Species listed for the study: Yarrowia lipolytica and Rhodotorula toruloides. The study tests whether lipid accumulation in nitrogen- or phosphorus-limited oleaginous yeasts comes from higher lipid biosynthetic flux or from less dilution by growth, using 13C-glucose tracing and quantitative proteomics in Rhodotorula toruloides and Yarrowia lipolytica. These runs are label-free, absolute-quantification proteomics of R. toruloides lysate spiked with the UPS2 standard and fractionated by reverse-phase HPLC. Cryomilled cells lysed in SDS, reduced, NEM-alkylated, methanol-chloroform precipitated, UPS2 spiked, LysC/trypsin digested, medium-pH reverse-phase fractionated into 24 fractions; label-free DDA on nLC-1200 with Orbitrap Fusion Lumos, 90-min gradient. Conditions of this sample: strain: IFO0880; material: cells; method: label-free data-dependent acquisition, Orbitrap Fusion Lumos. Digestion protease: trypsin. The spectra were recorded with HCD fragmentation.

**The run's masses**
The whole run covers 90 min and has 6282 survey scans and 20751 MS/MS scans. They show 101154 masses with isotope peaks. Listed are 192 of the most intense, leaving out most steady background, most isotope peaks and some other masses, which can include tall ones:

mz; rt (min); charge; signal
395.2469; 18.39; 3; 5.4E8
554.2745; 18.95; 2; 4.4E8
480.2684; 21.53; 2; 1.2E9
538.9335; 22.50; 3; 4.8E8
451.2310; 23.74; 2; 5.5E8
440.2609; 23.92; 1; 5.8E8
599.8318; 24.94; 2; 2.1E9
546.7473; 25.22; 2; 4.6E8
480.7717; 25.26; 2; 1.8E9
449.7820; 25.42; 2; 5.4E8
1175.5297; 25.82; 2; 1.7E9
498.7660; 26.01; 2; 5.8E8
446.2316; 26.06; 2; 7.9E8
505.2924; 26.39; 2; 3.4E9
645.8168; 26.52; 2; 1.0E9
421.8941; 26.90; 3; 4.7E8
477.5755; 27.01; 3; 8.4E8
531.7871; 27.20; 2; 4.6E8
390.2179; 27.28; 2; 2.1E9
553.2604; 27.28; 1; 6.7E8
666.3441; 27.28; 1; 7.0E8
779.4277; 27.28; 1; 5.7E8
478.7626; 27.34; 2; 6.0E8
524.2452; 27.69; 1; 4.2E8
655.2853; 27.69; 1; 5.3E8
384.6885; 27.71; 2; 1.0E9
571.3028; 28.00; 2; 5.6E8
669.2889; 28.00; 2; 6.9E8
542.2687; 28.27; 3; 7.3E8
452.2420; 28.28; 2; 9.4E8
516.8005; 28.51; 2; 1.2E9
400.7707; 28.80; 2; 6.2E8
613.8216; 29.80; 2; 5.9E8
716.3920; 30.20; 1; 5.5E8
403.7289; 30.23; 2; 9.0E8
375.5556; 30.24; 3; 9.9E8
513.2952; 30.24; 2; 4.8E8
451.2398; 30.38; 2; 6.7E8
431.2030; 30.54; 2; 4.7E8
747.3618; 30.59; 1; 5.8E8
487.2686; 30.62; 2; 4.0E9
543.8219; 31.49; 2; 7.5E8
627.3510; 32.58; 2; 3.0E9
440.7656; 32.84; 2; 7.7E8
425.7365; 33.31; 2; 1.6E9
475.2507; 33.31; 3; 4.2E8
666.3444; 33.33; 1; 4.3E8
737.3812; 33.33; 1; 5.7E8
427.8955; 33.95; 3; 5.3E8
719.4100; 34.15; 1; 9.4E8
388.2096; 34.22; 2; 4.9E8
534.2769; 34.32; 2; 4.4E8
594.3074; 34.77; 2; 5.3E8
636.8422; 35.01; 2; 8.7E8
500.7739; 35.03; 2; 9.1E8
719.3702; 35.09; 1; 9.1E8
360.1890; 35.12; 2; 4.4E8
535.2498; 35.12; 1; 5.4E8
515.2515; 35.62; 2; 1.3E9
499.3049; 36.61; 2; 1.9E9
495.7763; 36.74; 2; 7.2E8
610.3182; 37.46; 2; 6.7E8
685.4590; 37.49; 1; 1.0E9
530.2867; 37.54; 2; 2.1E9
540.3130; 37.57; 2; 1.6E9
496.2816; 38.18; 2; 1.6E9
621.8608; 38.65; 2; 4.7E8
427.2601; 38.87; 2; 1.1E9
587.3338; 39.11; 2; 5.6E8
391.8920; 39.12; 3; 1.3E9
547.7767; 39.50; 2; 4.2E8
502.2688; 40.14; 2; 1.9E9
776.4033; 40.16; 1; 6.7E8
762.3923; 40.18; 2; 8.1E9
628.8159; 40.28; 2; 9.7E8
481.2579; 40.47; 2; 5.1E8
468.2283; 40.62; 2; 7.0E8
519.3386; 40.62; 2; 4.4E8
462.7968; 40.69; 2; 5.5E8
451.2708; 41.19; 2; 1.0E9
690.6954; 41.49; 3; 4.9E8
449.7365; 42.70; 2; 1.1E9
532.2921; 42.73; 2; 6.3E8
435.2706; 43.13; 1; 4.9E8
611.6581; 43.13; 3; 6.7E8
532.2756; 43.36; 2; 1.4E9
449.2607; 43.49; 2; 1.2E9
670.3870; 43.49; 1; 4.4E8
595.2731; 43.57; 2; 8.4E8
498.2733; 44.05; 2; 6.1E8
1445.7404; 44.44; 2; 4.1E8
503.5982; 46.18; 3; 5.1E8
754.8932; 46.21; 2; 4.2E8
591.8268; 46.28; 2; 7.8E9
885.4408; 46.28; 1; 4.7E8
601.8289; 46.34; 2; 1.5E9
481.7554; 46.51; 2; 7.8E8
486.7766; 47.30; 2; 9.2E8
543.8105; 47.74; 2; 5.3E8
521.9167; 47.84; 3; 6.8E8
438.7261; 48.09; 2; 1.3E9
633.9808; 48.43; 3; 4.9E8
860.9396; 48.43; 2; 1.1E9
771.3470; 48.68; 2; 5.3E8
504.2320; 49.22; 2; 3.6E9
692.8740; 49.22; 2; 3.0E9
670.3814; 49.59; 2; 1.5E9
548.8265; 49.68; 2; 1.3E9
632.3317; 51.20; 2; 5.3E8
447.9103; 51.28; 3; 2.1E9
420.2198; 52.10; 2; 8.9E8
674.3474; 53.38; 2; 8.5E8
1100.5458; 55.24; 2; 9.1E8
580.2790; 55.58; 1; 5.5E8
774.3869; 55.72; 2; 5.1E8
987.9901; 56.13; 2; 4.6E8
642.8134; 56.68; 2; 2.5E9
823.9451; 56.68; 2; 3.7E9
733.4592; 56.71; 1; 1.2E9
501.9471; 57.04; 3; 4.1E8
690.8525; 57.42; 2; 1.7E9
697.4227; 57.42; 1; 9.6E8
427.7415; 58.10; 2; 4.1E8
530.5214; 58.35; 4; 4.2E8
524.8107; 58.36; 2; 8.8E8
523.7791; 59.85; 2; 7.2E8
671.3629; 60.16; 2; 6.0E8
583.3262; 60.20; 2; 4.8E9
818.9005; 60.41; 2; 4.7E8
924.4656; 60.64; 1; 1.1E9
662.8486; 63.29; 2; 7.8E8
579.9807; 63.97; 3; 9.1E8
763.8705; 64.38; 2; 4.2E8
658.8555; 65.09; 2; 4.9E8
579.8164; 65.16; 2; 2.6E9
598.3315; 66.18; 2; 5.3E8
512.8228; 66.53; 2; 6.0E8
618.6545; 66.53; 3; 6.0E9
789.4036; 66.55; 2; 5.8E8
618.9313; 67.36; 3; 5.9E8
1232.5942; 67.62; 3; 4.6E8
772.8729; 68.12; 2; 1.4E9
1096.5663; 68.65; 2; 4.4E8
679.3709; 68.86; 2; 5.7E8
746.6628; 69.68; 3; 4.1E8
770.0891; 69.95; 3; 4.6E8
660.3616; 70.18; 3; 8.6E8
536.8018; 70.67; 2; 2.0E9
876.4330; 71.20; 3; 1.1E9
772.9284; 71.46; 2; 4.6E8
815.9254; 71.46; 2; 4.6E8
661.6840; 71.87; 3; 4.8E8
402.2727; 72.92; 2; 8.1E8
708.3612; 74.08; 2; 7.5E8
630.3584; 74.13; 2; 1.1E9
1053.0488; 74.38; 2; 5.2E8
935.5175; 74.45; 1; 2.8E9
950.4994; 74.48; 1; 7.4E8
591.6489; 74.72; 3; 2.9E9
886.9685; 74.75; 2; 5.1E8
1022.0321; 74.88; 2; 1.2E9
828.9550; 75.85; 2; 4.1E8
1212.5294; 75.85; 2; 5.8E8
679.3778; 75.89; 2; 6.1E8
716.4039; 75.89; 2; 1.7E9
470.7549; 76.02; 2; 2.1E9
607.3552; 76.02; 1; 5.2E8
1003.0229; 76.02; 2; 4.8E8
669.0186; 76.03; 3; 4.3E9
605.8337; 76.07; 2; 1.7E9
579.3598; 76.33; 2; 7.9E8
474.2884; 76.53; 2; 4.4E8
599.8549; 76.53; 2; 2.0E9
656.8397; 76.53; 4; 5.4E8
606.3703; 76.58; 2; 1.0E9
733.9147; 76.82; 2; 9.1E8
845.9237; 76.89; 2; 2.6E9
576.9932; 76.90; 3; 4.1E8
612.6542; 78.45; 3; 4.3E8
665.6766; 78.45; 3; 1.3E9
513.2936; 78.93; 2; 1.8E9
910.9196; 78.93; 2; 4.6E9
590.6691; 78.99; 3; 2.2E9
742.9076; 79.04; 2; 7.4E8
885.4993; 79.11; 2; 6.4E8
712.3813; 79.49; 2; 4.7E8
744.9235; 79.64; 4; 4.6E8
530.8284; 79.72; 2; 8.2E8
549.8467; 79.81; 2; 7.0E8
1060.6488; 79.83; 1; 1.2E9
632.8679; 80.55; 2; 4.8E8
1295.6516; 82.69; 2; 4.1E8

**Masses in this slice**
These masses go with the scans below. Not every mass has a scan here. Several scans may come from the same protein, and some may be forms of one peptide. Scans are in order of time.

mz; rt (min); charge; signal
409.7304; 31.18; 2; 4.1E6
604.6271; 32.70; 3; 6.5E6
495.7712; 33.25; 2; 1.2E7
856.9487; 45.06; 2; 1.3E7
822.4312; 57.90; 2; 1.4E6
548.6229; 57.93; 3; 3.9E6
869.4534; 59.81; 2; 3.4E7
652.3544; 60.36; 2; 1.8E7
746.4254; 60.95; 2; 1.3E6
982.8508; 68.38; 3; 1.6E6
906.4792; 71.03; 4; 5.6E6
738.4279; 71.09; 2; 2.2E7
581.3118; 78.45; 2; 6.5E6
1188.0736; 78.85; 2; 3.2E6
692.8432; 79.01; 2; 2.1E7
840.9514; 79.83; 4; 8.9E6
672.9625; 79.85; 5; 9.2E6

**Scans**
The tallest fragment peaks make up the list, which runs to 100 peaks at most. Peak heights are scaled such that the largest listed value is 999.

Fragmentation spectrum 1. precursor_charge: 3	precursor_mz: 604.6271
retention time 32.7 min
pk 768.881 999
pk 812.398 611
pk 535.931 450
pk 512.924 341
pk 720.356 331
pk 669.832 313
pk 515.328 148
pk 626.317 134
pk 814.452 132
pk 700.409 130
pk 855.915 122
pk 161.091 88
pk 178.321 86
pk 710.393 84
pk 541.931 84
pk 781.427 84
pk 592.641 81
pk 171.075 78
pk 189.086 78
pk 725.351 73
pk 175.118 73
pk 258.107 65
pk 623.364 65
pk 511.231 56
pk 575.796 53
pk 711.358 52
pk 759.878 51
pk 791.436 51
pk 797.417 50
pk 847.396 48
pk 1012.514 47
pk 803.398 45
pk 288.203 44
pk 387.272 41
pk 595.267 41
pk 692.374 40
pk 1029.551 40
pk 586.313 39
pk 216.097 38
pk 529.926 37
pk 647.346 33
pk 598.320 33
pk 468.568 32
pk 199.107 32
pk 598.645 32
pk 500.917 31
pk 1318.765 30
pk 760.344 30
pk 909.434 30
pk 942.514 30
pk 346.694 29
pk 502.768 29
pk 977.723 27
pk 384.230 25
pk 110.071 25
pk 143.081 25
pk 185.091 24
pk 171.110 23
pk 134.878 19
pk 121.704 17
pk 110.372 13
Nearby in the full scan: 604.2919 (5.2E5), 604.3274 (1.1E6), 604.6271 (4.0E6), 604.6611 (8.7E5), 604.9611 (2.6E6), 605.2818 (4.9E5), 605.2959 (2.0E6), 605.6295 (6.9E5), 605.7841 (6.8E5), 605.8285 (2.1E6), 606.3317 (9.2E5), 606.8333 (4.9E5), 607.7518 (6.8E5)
Best hit: TSSPTSTFRPAGSTMQR (0.99)
From: ubiquitinyl hydrolase 1 (FGENESH: predicted gene_2.633, A0A0K3C9Q1)
Assignments:
161.09: a2
171.08: b2-H2O
175.12: y1
185.09: internal SP
189.09: b2
199.11: internal PT
216.10: internal AGS
258.11: b3-H2O
512.92: y14 3+
541.93: y15 3+
575.80: y10 2+
626.32: y11 2+
669.83: y12 2+
720.36: y13 2+
759.88: y14-H2O 2+
768.88: y14 2+
803.40: y15-H2O 2+
812.40: y15 2+
855.92: y16 2+

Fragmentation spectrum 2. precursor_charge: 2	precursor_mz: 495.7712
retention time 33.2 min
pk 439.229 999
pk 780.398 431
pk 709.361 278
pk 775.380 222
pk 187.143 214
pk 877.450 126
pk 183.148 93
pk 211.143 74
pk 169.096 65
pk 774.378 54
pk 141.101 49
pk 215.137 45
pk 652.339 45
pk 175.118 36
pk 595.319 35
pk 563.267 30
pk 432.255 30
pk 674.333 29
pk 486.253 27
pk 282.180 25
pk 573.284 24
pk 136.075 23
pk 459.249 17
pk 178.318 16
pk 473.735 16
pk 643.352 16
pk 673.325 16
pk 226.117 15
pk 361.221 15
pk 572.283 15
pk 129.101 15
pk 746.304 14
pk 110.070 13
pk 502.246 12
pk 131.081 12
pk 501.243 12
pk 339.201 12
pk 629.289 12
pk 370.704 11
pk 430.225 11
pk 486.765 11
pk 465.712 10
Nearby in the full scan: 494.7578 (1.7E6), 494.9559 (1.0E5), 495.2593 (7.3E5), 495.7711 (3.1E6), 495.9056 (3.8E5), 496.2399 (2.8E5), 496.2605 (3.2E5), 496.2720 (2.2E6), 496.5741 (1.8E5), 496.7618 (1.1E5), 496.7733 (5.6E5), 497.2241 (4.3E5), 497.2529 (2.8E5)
Best hit: LPAGGYASVR (0.99)
From: alpha-1,2-Mannosidase (AAT19DRAFT_8932, A0A2T0AIP5)
Assignments:
136.08: immonium Y
141.10: internal PA-CO
169.10: internal PA
175.12: y1
183.15: a2
211.14: b2
226.12: internal PAG
282.18: b3
339.20: b4
361.22: y3
430.23: y9-H2O 2+
432.26: y4
439.23: y9 2+
486.77: parent-H2O 2+
595.32: y5
652.34: y6
709.36: y7
780.40: y8
877.45: y9

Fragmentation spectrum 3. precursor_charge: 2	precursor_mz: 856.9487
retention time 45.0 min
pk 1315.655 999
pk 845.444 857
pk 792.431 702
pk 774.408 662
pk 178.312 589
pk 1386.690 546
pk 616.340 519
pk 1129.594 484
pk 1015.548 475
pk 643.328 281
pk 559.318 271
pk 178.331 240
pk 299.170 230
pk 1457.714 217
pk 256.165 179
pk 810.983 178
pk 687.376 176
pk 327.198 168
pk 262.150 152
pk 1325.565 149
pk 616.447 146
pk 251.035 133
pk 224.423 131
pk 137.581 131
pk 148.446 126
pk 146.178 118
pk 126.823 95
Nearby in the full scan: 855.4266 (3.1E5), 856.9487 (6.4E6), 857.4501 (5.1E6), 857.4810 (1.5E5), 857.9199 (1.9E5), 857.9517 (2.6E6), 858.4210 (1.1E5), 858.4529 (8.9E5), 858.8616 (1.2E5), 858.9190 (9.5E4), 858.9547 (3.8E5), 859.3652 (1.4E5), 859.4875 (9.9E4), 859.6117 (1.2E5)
Best hit: VGVAAGENGLASAGPTVSR (0.99)
From: Rrp15p-domain containing protein (FGENESH: predicted gene_3.144, A0A0K3CB27)
Assignments:
256.17: b3
262.15: y2
299.17: internal GVAA
327.20: b4
559.32: y5
616.34: y6
687.38: y7
774.41: y8
845.44: y9
1015.55: y11
1129.59: y12
1315.66: y14
1386.69: y15

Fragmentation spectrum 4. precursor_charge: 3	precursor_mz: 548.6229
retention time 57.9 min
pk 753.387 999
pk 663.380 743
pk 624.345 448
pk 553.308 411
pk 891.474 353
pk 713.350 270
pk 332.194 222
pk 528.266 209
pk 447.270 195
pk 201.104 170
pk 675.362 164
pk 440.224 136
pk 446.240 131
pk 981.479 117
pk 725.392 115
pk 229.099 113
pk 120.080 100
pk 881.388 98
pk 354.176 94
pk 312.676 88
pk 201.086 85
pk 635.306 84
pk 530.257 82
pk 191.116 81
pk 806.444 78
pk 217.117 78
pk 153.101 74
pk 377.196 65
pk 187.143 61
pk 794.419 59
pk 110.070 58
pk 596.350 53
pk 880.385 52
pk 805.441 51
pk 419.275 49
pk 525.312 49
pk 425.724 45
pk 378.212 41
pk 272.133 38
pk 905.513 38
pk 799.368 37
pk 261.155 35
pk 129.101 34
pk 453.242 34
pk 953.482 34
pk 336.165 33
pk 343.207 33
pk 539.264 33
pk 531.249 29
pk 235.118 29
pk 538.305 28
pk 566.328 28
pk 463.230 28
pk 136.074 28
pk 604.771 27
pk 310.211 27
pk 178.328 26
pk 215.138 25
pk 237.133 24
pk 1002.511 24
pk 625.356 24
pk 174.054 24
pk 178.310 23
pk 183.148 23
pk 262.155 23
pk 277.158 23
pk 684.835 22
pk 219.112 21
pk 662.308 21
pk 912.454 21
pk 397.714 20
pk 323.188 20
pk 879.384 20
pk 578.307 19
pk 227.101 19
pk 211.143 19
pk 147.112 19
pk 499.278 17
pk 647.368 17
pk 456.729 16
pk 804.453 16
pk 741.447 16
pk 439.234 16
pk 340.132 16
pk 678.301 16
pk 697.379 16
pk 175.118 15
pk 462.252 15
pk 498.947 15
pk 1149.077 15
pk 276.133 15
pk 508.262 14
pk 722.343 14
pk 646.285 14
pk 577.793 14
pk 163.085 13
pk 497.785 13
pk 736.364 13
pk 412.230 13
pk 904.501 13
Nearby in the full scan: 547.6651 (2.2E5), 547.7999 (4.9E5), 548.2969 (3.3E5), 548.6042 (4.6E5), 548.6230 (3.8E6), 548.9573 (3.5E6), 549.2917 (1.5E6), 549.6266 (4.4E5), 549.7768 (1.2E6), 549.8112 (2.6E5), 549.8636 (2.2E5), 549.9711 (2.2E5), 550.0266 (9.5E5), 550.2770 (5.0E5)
Best hit: RDPALAEPMPLVHPT (0.99)
From: BY PROTMAP: gi|472587995|gb|EMS25491.1| mitochondrial ribosomal small-subunit protein Mrp51 [Rhodosporidium toruloides NP11] gi|647401502|emb|CDR47792.1| RHTO0S15e01926g1_1 [Rhodosporidium toruloides] (FGENESH: predicted gene_7.453, A0A0K3CHU2)
Assignments:
110.07: immonium H
183.15: internal PL-CO
201.09: internal AE
201.10: internal PM-CO
211.14: internal PL
217.12: y2
227.10: internal EP
229.10: internal PM
235.12: internal HP
237.13: internal VH
272.13: b2
277.16: b5 2+
310.21: internal PLV
312.68: b6 2+
323.19: y6-H2O 2+
332.19: y6 2+
336.17: y3-H2O
354.18: y3
377.20: b7 2+
397.71: y7 2+
412.23: a4
425.72: b8 2+
439.23: internal PMPL
440.22: b4
446.24: y8 2+
447.27: internal PLVH
453.24: y4
525.31: a5
538.31: internal PMPLV
553.31: b5
566.33: y5
596.35: a6
624.35: b6
663.38: y6
675.36: internal PMPLVH
725.39: a7
736.36: b7-NH3
753.39: b7
794.42: y7
891.47: y8
953.48: a9
981.48: b9
1002.51: y9-H2O

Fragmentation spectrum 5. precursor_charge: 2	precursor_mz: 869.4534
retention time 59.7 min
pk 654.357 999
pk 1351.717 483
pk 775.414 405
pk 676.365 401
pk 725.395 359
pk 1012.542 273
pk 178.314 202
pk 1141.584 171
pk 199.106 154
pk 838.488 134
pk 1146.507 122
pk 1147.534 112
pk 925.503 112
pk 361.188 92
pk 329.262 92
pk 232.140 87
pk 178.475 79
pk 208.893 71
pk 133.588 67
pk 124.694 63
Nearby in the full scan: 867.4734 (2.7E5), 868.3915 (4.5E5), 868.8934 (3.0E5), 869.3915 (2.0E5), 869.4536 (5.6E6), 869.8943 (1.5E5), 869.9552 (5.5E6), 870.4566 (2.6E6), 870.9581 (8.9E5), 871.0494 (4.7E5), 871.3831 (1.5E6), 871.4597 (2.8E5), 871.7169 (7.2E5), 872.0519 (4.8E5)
Best hit: STPTPLESSLAPPVEGR (0.99)
From: BY PROTMAP: gi|472587995|gb|EMS25491.1| mitochondrial ribosomal small-subunit protein Mrp51 [Rhodosporidium toruloides NP11] gi|647401502|emb|CDR47792.1| RHTO0S15e01926g1_1 [Rhodosporidium toruloides] (FGENESH: predicted gene_7.453, A0A0K3CHU2)
Assignments:
199.11: internal TP
232.14: y2
361.19: y3
654.36: y6
676.37: y13 2+
725.40: y7
775.41: y15 2+
838.49: y8
925.50: y9
1012.54: y10
1141.58: y11
1351.72: y13

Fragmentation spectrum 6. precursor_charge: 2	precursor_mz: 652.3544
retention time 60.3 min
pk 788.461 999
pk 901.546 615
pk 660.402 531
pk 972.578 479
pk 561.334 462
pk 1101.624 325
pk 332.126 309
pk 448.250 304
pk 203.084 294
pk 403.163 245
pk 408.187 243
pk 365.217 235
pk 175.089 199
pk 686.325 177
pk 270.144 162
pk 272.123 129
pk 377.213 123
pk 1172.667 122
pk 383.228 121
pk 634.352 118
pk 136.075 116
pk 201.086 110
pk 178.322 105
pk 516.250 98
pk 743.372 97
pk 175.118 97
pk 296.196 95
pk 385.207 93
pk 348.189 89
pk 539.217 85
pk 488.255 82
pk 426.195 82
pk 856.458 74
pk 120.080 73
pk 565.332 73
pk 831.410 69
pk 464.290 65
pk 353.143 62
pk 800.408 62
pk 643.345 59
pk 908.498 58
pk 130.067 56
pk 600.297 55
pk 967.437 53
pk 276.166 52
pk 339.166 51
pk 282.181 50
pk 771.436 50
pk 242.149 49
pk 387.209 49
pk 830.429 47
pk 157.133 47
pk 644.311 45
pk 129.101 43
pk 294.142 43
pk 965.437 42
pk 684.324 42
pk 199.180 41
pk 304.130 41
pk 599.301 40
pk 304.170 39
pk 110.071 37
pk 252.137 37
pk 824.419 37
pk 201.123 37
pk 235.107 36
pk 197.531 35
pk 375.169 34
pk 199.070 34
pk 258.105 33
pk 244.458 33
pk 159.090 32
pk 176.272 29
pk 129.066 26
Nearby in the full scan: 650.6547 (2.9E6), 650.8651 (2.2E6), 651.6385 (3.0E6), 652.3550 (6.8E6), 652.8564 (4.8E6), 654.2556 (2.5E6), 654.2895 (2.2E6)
Best hit: MAEALQVIATTR (0.99)
From: ubiquitinyl hydrolase 1 (FGENESH: predicted gene_2.633, A0A0K3C9Q1)
Assignments:
175.09: a2
175.12: y1
201.09: internal AE
203.08: b2
242.15: internal LQ
272.12: internal AEA
276.17: y2
304.13: a3
332.13: b3
375.17: a4
377.21: y3
385.21: internal AEAL
403.16: b4
448.25: y4
488.26: a5
516.25: b5
561.33: y5
643.35: parent-H2O 2+
644.31: b6
660.40: y6
743.37: b7
771.44: y7-NH3
788.46: y7
856.46: b8
901.55: y8
972.58: y9
1101.62: y10
1172.67: y11

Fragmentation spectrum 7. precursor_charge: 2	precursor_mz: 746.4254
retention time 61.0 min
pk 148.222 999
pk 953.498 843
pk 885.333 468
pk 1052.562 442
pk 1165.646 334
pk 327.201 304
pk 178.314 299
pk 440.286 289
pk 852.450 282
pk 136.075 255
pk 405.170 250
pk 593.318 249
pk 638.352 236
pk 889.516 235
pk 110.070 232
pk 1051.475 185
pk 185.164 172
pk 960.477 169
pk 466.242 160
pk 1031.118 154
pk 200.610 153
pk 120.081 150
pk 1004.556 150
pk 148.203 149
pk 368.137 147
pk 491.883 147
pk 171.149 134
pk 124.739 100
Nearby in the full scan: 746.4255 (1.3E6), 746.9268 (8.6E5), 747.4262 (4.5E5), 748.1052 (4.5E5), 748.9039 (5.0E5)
Best hit: VVQLVTSSIVTM(ox)AK (0.90)
From: Proteophosphoglycan 5 (FGENESH: predicted gene_5.494, A0A0K3CDU3)
Assignments:
171.15: a2
327.20: b3
440.29: b4
638.35: y12-H2O 2+
852.45: y8
953.50: y9
1052.56: y10
1165.65: y11

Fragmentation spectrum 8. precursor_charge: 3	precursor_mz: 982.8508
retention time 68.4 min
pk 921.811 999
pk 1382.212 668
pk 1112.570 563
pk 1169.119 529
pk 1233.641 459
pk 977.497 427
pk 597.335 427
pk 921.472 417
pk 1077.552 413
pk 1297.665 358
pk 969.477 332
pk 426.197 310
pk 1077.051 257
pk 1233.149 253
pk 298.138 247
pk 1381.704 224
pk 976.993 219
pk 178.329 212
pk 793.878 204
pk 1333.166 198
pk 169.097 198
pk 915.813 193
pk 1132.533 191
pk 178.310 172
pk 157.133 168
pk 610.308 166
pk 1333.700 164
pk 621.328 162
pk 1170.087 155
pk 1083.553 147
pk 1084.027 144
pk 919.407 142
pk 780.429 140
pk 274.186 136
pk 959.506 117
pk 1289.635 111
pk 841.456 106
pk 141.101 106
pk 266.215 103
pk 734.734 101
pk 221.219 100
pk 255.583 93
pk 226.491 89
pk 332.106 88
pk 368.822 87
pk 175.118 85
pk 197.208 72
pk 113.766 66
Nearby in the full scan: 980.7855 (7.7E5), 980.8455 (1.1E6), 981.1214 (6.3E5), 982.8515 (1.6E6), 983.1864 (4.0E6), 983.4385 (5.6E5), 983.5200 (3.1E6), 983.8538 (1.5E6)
Best hit: ALPAEQLASIRPLPGTQAYSGNNPPEVR (0.99)
From: BY PROTMAP: gi|472587995|gb|EMS25491.1| mitochondrial ribosomal small-subunit protein Mrp51 [Rhodosporidium toruloides NP11] gi|647401502|emb|CDR47792.1| RHTO0S15e01926g1_1 [Rhodosporidium toruloides] (FGENESH: predicted gene_7.453, A0A0K3CHU2)
Assignments:
157.13: a2
175.12: y1
274.19: y2
298.14: internal PAE
426.20: internal PAEQ
597.34: y5
610.31: b6
793.88: y15 2+
921.47: y26 3+
921.81: y26 3+ 13C
969.48: y9
976.99: y18 2+
977.50: y18 2+ 13C
1077.05: y20 2+
1077.55: y20 2+ 13C
1112.57: y21 2+
1132.53: y10
1169.12: y22 2+
1233.15: y23 2+
1233.64: y23 2+ 13C
1297.67: y24 2+
1333.17: y25 2+
1381.70: y26 2+
1382.21: y26 2+ 13C

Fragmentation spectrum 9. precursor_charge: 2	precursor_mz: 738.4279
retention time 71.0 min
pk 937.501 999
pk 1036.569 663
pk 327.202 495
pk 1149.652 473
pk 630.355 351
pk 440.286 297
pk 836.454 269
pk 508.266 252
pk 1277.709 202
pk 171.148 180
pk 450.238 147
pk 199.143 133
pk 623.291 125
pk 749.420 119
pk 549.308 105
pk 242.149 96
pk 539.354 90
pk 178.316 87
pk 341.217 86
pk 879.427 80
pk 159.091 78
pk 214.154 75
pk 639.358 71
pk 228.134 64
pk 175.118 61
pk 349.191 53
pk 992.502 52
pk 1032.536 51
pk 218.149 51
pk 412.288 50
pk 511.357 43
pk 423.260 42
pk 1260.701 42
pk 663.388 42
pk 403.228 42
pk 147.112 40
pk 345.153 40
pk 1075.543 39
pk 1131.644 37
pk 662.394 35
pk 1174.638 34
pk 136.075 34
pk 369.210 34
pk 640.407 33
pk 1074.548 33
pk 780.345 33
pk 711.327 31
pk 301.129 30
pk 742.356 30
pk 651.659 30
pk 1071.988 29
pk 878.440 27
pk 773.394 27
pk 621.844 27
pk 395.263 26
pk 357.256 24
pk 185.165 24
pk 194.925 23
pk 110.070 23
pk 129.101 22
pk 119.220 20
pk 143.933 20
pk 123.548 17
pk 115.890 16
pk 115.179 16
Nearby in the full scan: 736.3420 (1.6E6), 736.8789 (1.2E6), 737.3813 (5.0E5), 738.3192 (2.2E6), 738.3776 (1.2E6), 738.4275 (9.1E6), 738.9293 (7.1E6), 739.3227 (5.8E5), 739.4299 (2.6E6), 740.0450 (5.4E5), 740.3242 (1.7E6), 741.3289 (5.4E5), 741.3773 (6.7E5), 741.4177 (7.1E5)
Against scan 7, this peptide measures about 15.99 Da lighter. Recurring here: scan 7's b3 and b4. Moved by the same mass: scan 7's y8 to 836.45, y9 to 937.50, y10 to 1036.57, y11 to 1149.65.
Best hit: VVQLVTSSIVTMAK (0.99)
From: Proteophosphoglycan 5 (FGENESH: predicted gene_5.494, A0A0K3CDU3)
Assignments:
129.10: y1-H2O
147.11: y1
171.15: a2
199.14: b2
214.15: internal QL-CO
218.15: y2
228.13: internal VQ
242.15: internal QL
327.20: b3
341.22: internal VQL
349.19: y3
423.26: b4-NH3
440.29: b4
450.24: y4
511.36: a5
539.35: b5
549.31: y5
630.36: y12-H2O 2+
639.36: y12 2+
640.41: b6
662.39: y6
749.42: y7
836.45: y8
937.50: y9
1036.57: y10
1131.64: y11-H2O
1149.65: y11
1277.71: y12

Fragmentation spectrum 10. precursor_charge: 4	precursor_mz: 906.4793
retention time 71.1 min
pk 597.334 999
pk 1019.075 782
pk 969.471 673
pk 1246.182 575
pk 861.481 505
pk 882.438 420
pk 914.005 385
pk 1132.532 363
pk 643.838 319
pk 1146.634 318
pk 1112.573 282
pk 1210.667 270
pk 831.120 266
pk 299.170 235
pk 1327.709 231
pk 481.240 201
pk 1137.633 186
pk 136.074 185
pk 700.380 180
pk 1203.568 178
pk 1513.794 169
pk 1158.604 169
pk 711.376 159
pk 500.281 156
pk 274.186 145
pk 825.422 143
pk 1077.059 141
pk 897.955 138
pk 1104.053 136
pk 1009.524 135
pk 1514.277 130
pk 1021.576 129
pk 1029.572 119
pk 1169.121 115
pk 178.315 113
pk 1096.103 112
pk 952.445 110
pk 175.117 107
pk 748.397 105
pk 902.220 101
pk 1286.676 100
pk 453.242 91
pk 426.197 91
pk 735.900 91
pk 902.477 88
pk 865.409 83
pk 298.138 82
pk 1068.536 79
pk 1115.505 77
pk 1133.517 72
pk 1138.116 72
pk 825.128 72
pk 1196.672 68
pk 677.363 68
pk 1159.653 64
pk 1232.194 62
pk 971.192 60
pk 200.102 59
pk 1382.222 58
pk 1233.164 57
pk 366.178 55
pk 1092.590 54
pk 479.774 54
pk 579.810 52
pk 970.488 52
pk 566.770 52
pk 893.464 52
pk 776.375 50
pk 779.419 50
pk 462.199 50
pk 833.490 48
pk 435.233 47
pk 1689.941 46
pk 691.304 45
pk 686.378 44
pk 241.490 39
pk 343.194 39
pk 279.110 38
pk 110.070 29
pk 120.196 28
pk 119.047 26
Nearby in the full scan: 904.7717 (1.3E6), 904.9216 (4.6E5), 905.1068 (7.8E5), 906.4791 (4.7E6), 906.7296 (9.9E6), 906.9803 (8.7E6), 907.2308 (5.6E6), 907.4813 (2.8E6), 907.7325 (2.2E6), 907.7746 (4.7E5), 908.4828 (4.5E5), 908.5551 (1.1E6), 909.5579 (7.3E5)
Compared with scan 8, this peptide measures about 676.36 Da heavier. Recurring here: that scan's y1, y2, y5, y9, y10, y20 2+, y21 2+ and y22 2+. Shifted by that mass: scan 8's b6 to 1286.68 (b12 here).
Best hit: IETHPVALPAEQLASIRPLPGTQAYSGNNPPEVR (0.99)
From: BY PROTMAP: gi|472587995|gb|EMS25491.1| mitochondrial ribosomal small-subunit protein Mrp51 [Rhodosporidium toruloides NP11] gi|647401502|emb|CDR47792.1| RHTO0S15e01926g1_1 [Rhodosporidium toruloides] (FGENESH: predicted gene_7.453, A0A0K3CHU2)
Assignments:
110.07: immonium H
136.07: immonium Y
175.12: y1
200.10: internal QA
274.19: y2
298.14: internal PAE
299.17: y5 2+
426.20: internal PAEQ
435.23: internal THPV
453.24: a4
479.77: b9 2+
481.24: b4
500.28: y4
566.77: y10 2+
579.81: b11 2+
597.33: y5
643.84: b12 2+
677.36: b6
700.38: b13 2+
711.38: y6
735.90: b14 2+
748.40: b7
779.42: b15 2+
825.42: y7
831.12: b24 3+
833.49: a8
861.48: b8
865.41: y8-NH3
882.44: y8
902.22: parent-NH3 4+
902.48: parent-NH3 4+ 13C
914.01: b17 2+
952.45: y9-NH3
969.47: y9
1009.52: b29 3+
1019.08: b19 2+
1029.57: b10
1068.54: y20-NH3 2+
1077.06: y20 2+
1096.10: b21 2+
1104.05: y21-NH3 2+
1112.57: y21 2+
1115.51: y10-NH3
1132.53: y10
1137.63: b22-H2O 2+
1138.12: b22-NH3 2+
1146.63: b22 2+
1158.60: b11
1169.12: y22 2+
1203.57: y11
1210.67: b23 2+
1246.18: b24 2+
1286.68: b12
1327.71: b25 2+
1513.79: b29 2+

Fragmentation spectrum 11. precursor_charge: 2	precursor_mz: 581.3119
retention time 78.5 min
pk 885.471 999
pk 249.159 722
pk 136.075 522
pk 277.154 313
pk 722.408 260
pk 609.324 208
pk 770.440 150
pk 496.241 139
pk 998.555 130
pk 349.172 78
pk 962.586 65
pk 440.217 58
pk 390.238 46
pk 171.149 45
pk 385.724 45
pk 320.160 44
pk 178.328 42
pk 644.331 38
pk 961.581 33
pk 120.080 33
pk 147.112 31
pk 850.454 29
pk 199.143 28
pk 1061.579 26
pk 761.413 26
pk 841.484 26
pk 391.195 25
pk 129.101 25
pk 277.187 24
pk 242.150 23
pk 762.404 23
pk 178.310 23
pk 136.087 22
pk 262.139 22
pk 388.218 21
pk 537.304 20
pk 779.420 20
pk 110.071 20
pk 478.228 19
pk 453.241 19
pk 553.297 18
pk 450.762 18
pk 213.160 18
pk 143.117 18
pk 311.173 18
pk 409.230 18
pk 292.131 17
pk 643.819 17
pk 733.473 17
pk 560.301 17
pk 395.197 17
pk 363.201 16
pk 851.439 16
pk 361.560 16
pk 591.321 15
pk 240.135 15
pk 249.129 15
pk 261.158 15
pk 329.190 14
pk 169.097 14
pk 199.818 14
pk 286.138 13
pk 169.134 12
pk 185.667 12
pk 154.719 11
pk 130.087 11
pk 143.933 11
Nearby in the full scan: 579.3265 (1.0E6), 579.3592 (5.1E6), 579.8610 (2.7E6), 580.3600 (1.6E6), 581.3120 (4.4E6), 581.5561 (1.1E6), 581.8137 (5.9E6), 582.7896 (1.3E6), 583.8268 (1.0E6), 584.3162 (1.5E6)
Best hit: YLYLLFSDK (0.99)
From: alpha-1,2-Mannosidase (AAT19DRAFT_8932, A0A2T0AIP5)
Assignments:
120.08: immonium F
129.10: y1-H2O
130.09: y1-NH3
136.08: immonium Y
147.11: y1
249.16: a2
261.16: internal LF
262.14: y2
277.15: b2
349.17: y3
390.24: internal LYL
440.22: b3
478.23: y4-H2O
496.24: y4
537.30: internal YLLF
553.30: b4
609.32: y5
722.41: y6
885.47: y7
998.56: y8

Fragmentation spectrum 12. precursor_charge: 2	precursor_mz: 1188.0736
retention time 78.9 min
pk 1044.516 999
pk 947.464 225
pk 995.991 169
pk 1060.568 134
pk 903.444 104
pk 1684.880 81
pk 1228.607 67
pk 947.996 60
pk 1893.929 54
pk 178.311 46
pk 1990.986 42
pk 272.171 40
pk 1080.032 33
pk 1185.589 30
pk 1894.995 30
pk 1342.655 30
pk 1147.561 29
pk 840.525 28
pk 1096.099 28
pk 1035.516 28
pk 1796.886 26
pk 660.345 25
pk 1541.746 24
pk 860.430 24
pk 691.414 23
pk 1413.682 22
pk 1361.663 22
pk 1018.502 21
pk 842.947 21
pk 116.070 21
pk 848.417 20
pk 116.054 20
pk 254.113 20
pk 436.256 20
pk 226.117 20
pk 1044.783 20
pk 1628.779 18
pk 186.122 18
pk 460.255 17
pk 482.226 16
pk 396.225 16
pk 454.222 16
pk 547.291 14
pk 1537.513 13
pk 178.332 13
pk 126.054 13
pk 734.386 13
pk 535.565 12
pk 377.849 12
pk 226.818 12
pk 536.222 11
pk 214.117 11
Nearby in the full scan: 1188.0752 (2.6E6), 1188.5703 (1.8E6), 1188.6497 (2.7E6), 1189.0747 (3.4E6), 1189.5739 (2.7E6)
Best hit: ESAPPPPASGAANPLDGWWTTPR (0.99)
From: ubiquitinyl hydrolase 1 (FGENESH: predicted gene_2.633, A0A0K3C9Q1)
Assignments:
272.17: y2
396.23: internal ANPL
460.26: internal PPPPA
482.23: b5
660.35: y5
903.44: y7
947.46: y18 2+
995.99: y19 2+
1035.52: y20-H2O 2+
1044.52: y20 2+
1080.03: y21 2+
1228.61: y10
1342.66: y11
1413.68: y12
1541.75: y14
1628.78: y15
1796.89: y17
1893.93: y18
1990.99: y19

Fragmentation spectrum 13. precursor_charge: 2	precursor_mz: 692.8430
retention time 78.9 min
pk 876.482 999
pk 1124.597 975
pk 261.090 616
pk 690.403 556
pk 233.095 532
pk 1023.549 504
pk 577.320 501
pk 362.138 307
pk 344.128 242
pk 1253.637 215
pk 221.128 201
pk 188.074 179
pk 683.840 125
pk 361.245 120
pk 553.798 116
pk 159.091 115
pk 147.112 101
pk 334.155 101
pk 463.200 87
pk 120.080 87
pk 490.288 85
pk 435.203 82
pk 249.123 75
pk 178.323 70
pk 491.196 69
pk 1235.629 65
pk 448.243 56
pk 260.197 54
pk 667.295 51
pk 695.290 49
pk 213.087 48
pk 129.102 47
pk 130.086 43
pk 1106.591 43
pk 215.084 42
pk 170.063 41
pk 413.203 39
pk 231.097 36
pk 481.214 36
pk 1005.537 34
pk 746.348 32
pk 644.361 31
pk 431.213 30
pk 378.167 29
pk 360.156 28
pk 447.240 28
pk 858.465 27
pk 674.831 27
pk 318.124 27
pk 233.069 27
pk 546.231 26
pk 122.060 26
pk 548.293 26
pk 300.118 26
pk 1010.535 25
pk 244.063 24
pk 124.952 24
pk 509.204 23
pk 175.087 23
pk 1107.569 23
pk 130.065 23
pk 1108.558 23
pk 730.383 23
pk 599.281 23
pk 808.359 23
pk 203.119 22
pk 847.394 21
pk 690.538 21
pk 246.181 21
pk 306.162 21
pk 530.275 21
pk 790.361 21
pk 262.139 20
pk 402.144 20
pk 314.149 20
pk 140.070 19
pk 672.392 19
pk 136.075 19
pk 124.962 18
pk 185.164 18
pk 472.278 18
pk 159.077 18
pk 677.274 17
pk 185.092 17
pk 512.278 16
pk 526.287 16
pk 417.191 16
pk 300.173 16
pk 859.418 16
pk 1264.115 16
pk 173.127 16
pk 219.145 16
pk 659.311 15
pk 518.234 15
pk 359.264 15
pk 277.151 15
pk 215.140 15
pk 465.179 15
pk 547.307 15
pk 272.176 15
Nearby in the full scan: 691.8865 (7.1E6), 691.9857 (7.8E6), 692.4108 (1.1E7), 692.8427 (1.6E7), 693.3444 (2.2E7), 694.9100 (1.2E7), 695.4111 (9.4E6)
Best hit: METFWLSETLK (0.99)
From: alpha-1,2-Mannosidase (AAT19DRAFT_8932, A0A2T0AIP5)
Assignments:
120.08: immonium F
129.10: y1-H2O
130.09: y1-NH3
147.11: y1
159.09: immonium W
213.09: internal ET-H2O
215.14: internal TL
221.13: internal TF-CO
231.10: internal ET
233.10: a2
249.12: internal TF
260.20: y2
261.09: b2
272.18: internal WL-CO
300.17: internal WL
306.16: internal FW-CO
334.16: internal FW
344.13: b3-H2O
360.16: internal ETF-H2O
361.25: y3
362.14: b3
378.17: internal ETF
417.19: internal TFW-H2O
431.21: internal LSET
435.20: internal TFW
447.24: internal FWL
472.28: y4-H2O
481.21: a4
490.29: y4
491.20: b4-H2O
509.20: b4
512.28: y8 2+
553.80: y9-H2O 2+
577.32: y5
667.30: a5
672.39: y6-H2O
677.27: b5-H2O
683.84: parent-H2O 2+
690.40: y6
695.29: b5
790.36: b6-H2O
858.47: y7-H2O
876.48: y7
1005.54: y8-H2O
1023.55: y8
1106.59: y9-H2O
1107.57: y9-NH3
1124.60: y9
1235.63: y10-H2O
1253.64: y10

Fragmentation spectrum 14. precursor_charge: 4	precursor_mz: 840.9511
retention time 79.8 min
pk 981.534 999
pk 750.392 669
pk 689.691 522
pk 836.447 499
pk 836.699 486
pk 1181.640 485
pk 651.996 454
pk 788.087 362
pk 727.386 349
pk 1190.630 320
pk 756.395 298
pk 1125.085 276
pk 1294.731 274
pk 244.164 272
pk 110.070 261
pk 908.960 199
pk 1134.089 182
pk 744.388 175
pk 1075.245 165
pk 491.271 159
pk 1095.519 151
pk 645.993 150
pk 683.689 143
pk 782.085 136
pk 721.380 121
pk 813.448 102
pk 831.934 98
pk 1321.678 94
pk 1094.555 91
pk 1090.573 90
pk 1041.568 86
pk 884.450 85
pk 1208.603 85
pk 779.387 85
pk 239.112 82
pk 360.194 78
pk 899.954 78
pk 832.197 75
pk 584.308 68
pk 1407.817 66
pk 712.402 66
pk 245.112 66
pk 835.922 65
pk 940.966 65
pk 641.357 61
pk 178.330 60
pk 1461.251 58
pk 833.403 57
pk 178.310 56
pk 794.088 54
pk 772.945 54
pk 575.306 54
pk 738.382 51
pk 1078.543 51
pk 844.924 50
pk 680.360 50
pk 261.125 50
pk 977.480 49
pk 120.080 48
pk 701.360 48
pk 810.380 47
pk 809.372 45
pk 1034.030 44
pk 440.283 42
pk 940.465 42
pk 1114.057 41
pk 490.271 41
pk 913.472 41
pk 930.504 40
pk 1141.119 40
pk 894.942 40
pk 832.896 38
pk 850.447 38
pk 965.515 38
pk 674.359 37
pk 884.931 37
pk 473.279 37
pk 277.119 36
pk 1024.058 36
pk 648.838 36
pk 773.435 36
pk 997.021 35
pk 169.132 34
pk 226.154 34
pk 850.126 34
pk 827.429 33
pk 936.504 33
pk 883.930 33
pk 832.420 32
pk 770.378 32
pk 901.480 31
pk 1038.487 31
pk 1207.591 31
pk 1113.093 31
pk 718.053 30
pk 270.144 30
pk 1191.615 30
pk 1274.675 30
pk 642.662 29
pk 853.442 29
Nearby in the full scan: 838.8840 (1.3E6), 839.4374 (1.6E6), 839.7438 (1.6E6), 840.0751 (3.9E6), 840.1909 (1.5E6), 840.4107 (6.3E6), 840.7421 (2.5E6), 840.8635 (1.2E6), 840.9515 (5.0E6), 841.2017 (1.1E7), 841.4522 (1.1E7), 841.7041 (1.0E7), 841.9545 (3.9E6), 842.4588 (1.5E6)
Best hit: HTTLRPTTATSFSSSLQHLLSLPATASNPVPK (0.99)
From: Rrp15p-domain containing protein (FGENESH: predicted gene_3.144, A0A0K3CB27)
Assignments:
110.07: immonium H
120.08: immonium F
226.15: y2-H2O
239.11: b2
244.16: y2
270.14: internal PAT
440.28: y4
490.27: b9 2+
491.27: y10 2+
575.31: b11-H2O 2+
584.31: b11 2+
641.36: y6
648.84: b12-H2O 2+
652.00: b18 3+
689.69: b19 3+
701.36: b13 2+
712.40: y7
727.39: b20 3+
756.40: b21 3+
772.95: y15 2+
779.39: b15-H2O 2+
794.09: b22 3+
813.45: y8
835.92: b16-H2O 2+
836.45: parent-H2O 4+
836.70: parent-NH3 4+
844.92: b16 2+
850.13: b24 3+
899.95: b17-H2O 2+
908.96: b17 2+
936.50: b27 3+
977.48: b18 2+
981.53: y10
1024.06: y20 2+
1034.03: b19 2+
1041.57: y30 3+
1075.25: y31 3+
1090.57: b20 2+
1125.09: b21-H2O 2+
1134.09: b21 2+
1141.12: y22 2+
1181.64: y12
1190.63: b22 2+
1274.68: b24 2+
1294.73: y13
1407.82: y14
1461.25: b28 2+

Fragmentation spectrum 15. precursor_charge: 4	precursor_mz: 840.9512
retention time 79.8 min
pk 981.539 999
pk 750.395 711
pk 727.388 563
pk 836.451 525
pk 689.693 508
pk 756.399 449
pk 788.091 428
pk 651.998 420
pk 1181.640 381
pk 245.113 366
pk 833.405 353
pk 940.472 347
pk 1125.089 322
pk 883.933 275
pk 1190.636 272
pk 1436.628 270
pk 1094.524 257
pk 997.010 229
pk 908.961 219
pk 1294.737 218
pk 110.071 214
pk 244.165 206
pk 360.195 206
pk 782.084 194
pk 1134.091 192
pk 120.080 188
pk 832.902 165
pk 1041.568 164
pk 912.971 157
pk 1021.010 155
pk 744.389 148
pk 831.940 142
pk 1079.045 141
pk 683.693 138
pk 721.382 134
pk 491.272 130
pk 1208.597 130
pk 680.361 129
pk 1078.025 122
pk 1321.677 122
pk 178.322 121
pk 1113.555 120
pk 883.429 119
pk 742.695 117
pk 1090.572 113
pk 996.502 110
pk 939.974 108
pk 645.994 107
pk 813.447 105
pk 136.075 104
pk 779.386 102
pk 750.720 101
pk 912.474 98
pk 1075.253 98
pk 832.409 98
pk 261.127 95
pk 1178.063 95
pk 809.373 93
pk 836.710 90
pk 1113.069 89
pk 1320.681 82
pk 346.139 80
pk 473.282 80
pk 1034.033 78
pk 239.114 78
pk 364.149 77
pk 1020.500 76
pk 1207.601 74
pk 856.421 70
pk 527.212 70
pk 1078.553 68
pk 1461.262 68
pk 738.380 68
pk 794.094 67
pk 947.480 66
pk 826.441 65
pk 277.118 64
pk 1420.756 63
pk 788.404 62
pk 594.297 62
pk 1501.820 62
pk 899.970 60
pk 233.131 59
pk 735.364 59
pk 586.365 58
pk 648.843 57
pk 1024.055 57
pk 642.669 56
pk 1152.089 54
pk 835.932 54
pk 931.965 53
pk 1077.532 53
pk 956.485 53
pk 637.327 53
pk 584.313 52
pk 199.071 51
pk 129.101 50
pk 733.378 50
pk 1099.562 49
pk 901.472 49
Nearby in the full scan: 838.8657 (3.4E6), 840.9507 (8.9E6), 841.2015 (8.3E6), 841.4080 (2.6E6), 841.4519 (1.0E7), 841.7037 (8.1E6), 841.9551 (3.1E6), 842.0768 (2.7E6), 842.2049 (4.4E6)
Same precursor as scan 14 and at about the same time. Recurring here: scan 14's y8, y10, y10 2+, y12, y13, y20 2+, y30 3+ and y31 3+.
Best hit: HTTLRPTTATSFSSSLQHLLSLPATASNPVPK (0.90)
From: Rrp15p-domain containing protein (FGENESH: predicted gene_3.144, A0A0K3CB27)
Assignments:
110.07: immonium H
120.08: immonium F
129.10: y1-H2O
239.11: b2
244.17: y2
491.27: y10 2+
584.31: b11 2+
648.84: b12-H2O 2+
652.00: b18 3+
689.69: b19 3+
727.39: b20 3+
756.40: b21 3+
779.39: b15-H2O 2+
794.09: b22 3+
813.45: y8
826.44: b23 3+
835.93: b16-H2O 2+
836.45: parent-H2O 4+
908.96: b17 2+
981.54: y10
1024.06: y20 2+
1034.03: b19 2+
1041.57: y30 3+
1075.25: y31 3+
1090.57: b20 2+
1125.09: b21-H2O 2+
1134.09: b21 2+
1181.64: y12
1190.64: b22 2+
1294.74: y13
1461.26: b28 2+

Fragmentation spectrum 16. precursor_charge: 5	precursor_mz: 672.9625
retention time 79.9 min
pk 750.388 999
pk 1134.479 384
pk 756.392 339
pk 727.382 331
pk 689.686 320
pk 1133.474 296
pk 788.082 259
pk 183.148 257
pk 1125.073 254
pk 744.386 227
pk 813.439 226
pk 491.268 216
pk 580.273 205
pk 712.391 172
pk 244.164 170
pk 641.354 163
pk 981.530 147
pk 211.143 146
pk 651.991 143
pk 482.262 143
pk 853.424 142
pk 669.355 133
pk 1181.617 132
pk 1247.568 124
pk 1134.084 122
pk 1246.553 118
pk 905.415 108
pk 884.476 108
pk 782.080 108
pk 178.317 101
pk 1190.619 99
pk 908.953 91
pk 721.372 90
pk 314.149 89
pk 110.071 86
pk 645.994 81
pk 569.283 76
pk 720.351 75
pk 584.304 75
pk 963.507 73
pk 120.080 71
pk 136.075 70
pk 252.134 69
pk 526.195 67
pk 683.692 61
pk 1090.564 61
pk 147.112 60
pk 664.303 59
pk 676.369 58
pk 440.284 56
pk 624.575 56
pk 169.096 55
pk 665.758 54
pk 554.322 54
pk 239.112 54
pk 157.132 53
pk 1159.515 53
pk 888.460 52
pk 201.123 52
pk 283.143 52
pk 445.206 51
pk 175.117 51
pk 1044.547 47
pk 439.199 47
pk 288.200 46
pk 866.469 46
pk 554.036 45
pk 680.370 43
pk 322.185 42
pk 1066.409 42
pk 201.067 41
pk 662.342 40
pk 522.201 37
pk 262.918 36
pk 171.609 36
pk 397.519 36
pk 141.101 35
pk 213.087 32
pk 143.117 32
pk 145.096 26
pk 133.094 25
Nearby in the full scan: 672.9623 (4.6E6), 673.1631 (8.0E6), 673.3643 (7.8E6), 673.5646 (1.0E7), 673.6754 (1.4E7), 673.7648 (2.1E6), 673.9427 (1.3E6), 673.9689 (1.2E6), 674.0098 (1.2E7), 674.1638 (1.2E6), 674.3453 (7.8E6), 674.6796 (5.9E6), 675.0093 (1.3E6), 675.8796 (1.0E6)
Same neutral mass as scan 15, at another charge and at about the same time. Shared peaks include that scan's b20 3+, b21 2+, b21 3+, b22 2+, y2, y8, y10 and y10 2+.
Best hit: HTTLRPTTATSFSSSLQHLLSLPATASNPVPK (0.99)
From: Rrp15p-domain containing protein (FGENESH: predicted gene_3.144, A0A0K3CB27)
Assignments:
110.07: immonium H
120.08: immonium F
141.10: internal PA-CO
147.11: y1
169.10: internal PA
183.15: internal LP-CO
201.12: internal SL
211.14: internal LP
239.11: b2
244.16: y2
440.28: y4
482.26: y10-H2O 2+
491.27: y10 2+
554.32: y5
584.30: b11 2+
641.35: y6
651.99: b18 3+
669.36: parent-H2O 5+
689.69: b19 3+
712.39: y7
727.38: b20 3+
756.39: b21 3+
813.44: y8
866.47: y9-H2O
884.48: y9
908.95: b17 2+
963.51: y10-H2O
981.53: y10
1090.56: b20 2+
1125.07: b21-H2O 2+
1134.08: b21 2+
1181.62: b22-H2O 2+
1190.62: b22 2+

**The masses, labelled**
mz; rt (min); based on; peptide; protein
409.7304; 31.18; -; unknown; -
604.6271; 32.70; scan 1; TSSPTSTFRPAGSTMQR; ubiquitinyl hydrolase 1 (A0A0K3C9Q1)
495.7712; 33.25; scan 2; LPAGGYASVR; alpha-1,2-Mannosidase (A0A2T0AIP5)
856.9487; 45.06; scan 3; VGVAAGENGLASAGPTVSR; Rrp15p-domain containing protein (A0A0K3CB27)
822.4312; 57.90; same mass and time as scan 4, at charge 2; RDPALAEPMPLVHPT; BY PROTMAP: gi|472587995|gb|EMS25491.1| mitochondrial ribosomal small-subunit protein Mrp51 [Rhodosporidium toruloides NP11] gi|647401502|emb|CDR47792.1| RHTO0S15e01926g1_1 [Rhodosporidium toruloides] (A0A0K3CHU2)
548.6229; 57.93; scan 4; RDPALAEPMPLVHPT; BY PROTMAP: gi|472587995|gb|EMS25491.1| mitochondrial ribosomal small-subunit protein Mrp51 [Rhodosporidium toruloides NP11] gi|647401502|emb|CDR47792.1| RHTO0S15e01926g1_1 [Rhodosporidium toruloides] (A0A0K3CHU2)
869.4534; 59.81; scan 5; STPTPLESSLAPPVEGR; BY PROTMAP: gi|472587995|gb|EMS25491.1| mitochondrial ribosomal small-subunit protein Mrp51 [Rhodosporidium toruloides NP11] gi|647401502|emb|CDR47792.1| RHTO0S15e01926g1_1 [Rhodosporidium toruloides] (A0A0K3CHU2)
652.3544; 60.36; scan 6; MAEALQVIATTR; ubiquitinyl hydrolase 1 (A0A0K3C9Q1)
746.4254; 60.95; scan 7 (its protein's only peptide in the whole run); VVQLVTSSIVTM(ox)AK; Proteophosphoglycan 5 (A0A0K3CDU3) (rests on one peptide)
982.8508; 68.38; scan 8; ALPAEQLASIRPLPGTQAYSGNNPPEVR; BY PROTMAP: gi|472587995|gb|EMS25491.1| mitochondrial ribosomal small-subunit protein Mrp51 [Rhodosporidium toruloides NP11] gi|647401502|emb|CDR47792.1| RHTO0S15e01926g1_1 [Rhodosporidium toruloides] (A0A0K3CHU2)
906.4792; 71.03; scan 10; IETHPVALPAEQLASIRPLPGTQAYSGNNPPEVR; BY PROTMAP: gi|472587995|gb|EMS25491.1| mitochondrial ribosomal small-subunit protein Mrp51 [Rhodosporidium toruloides NP11] gi|647401502|emb|CDR47792.1| RHTO0S15e01926g1_1 [Rhodosporidium toruloides] (A0A0K3CHU2)
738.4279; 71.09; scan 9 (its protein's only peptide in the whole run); VVQLVTSSIVTMAK; Proteophosphoglycan 5 (A0A0K3CDU3) (rests on one peptide)
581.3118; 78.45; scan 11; YLYLLFSDK; alpha-1,2-Mannosidase (A0A2T0AIP5)
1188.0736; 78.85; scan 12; ESAPPPPASGAANPLDGWWTTPR; ubiquitinyl hydrolase 1 (A0A0K3C9Q1)
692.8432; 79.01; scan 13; METFWLSETLK; alpha-1,2-Mannosidase (A0A2T0AIP5)
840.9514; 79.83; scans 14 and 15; HTTLRPTTATSFSSSLQHLLSLPATASNPVPK; Rrp15p-domain containing protein (A0A0K3CB27)
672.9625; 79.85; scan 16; HTTLRPTTATSFSSSLQHLLSLPATASNPVPK; Rrp15p-domain containing protein (A0A0K3CB27)

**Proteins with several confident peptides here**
- Scans 1, 6 and 12: 3 peptides of ubiquitinyl hydrolase 1 (FGENESH: predicted gene_2.633, A0A0K3C9Q1). These scans cover residues 85-101, 253-275 and 873-884 of its 1536 residues.
- Scans 2, 11 and 13: 3 peptides of alpha-1,2-Mannosidase (AAT19DRAFT_8932, A0A2T0AIP5). These scans cover residues 509-518 and 531-550 of its 576 residues.
- Scans 3, 14, 15 and 16: 2 peptides of Rrp15p-domain containing protein (FGENESH: predicted gene_3.144, A0A0K3CB27). These scans cover residues 99-130 and 251-269 of its 301 residues.
- Scans 4, 5, 8 and 10: 4 peptides of BY PROTMAP: gi|472587995|gb|EMS25491.1| mitochondrial ribosomal small-subunit protein Mrp51 [Rhodosporidium toruloides NP11] gi|647401502|emb|CDR47792.1| RHTO0S15e01926g1_1 [Rhodosporidium toruloides] (FGENESH: predicted gene_7.453, A0A0K3CHU2). These scans cover residues 298-312, 318-334 and 445-478 of its 593 residues.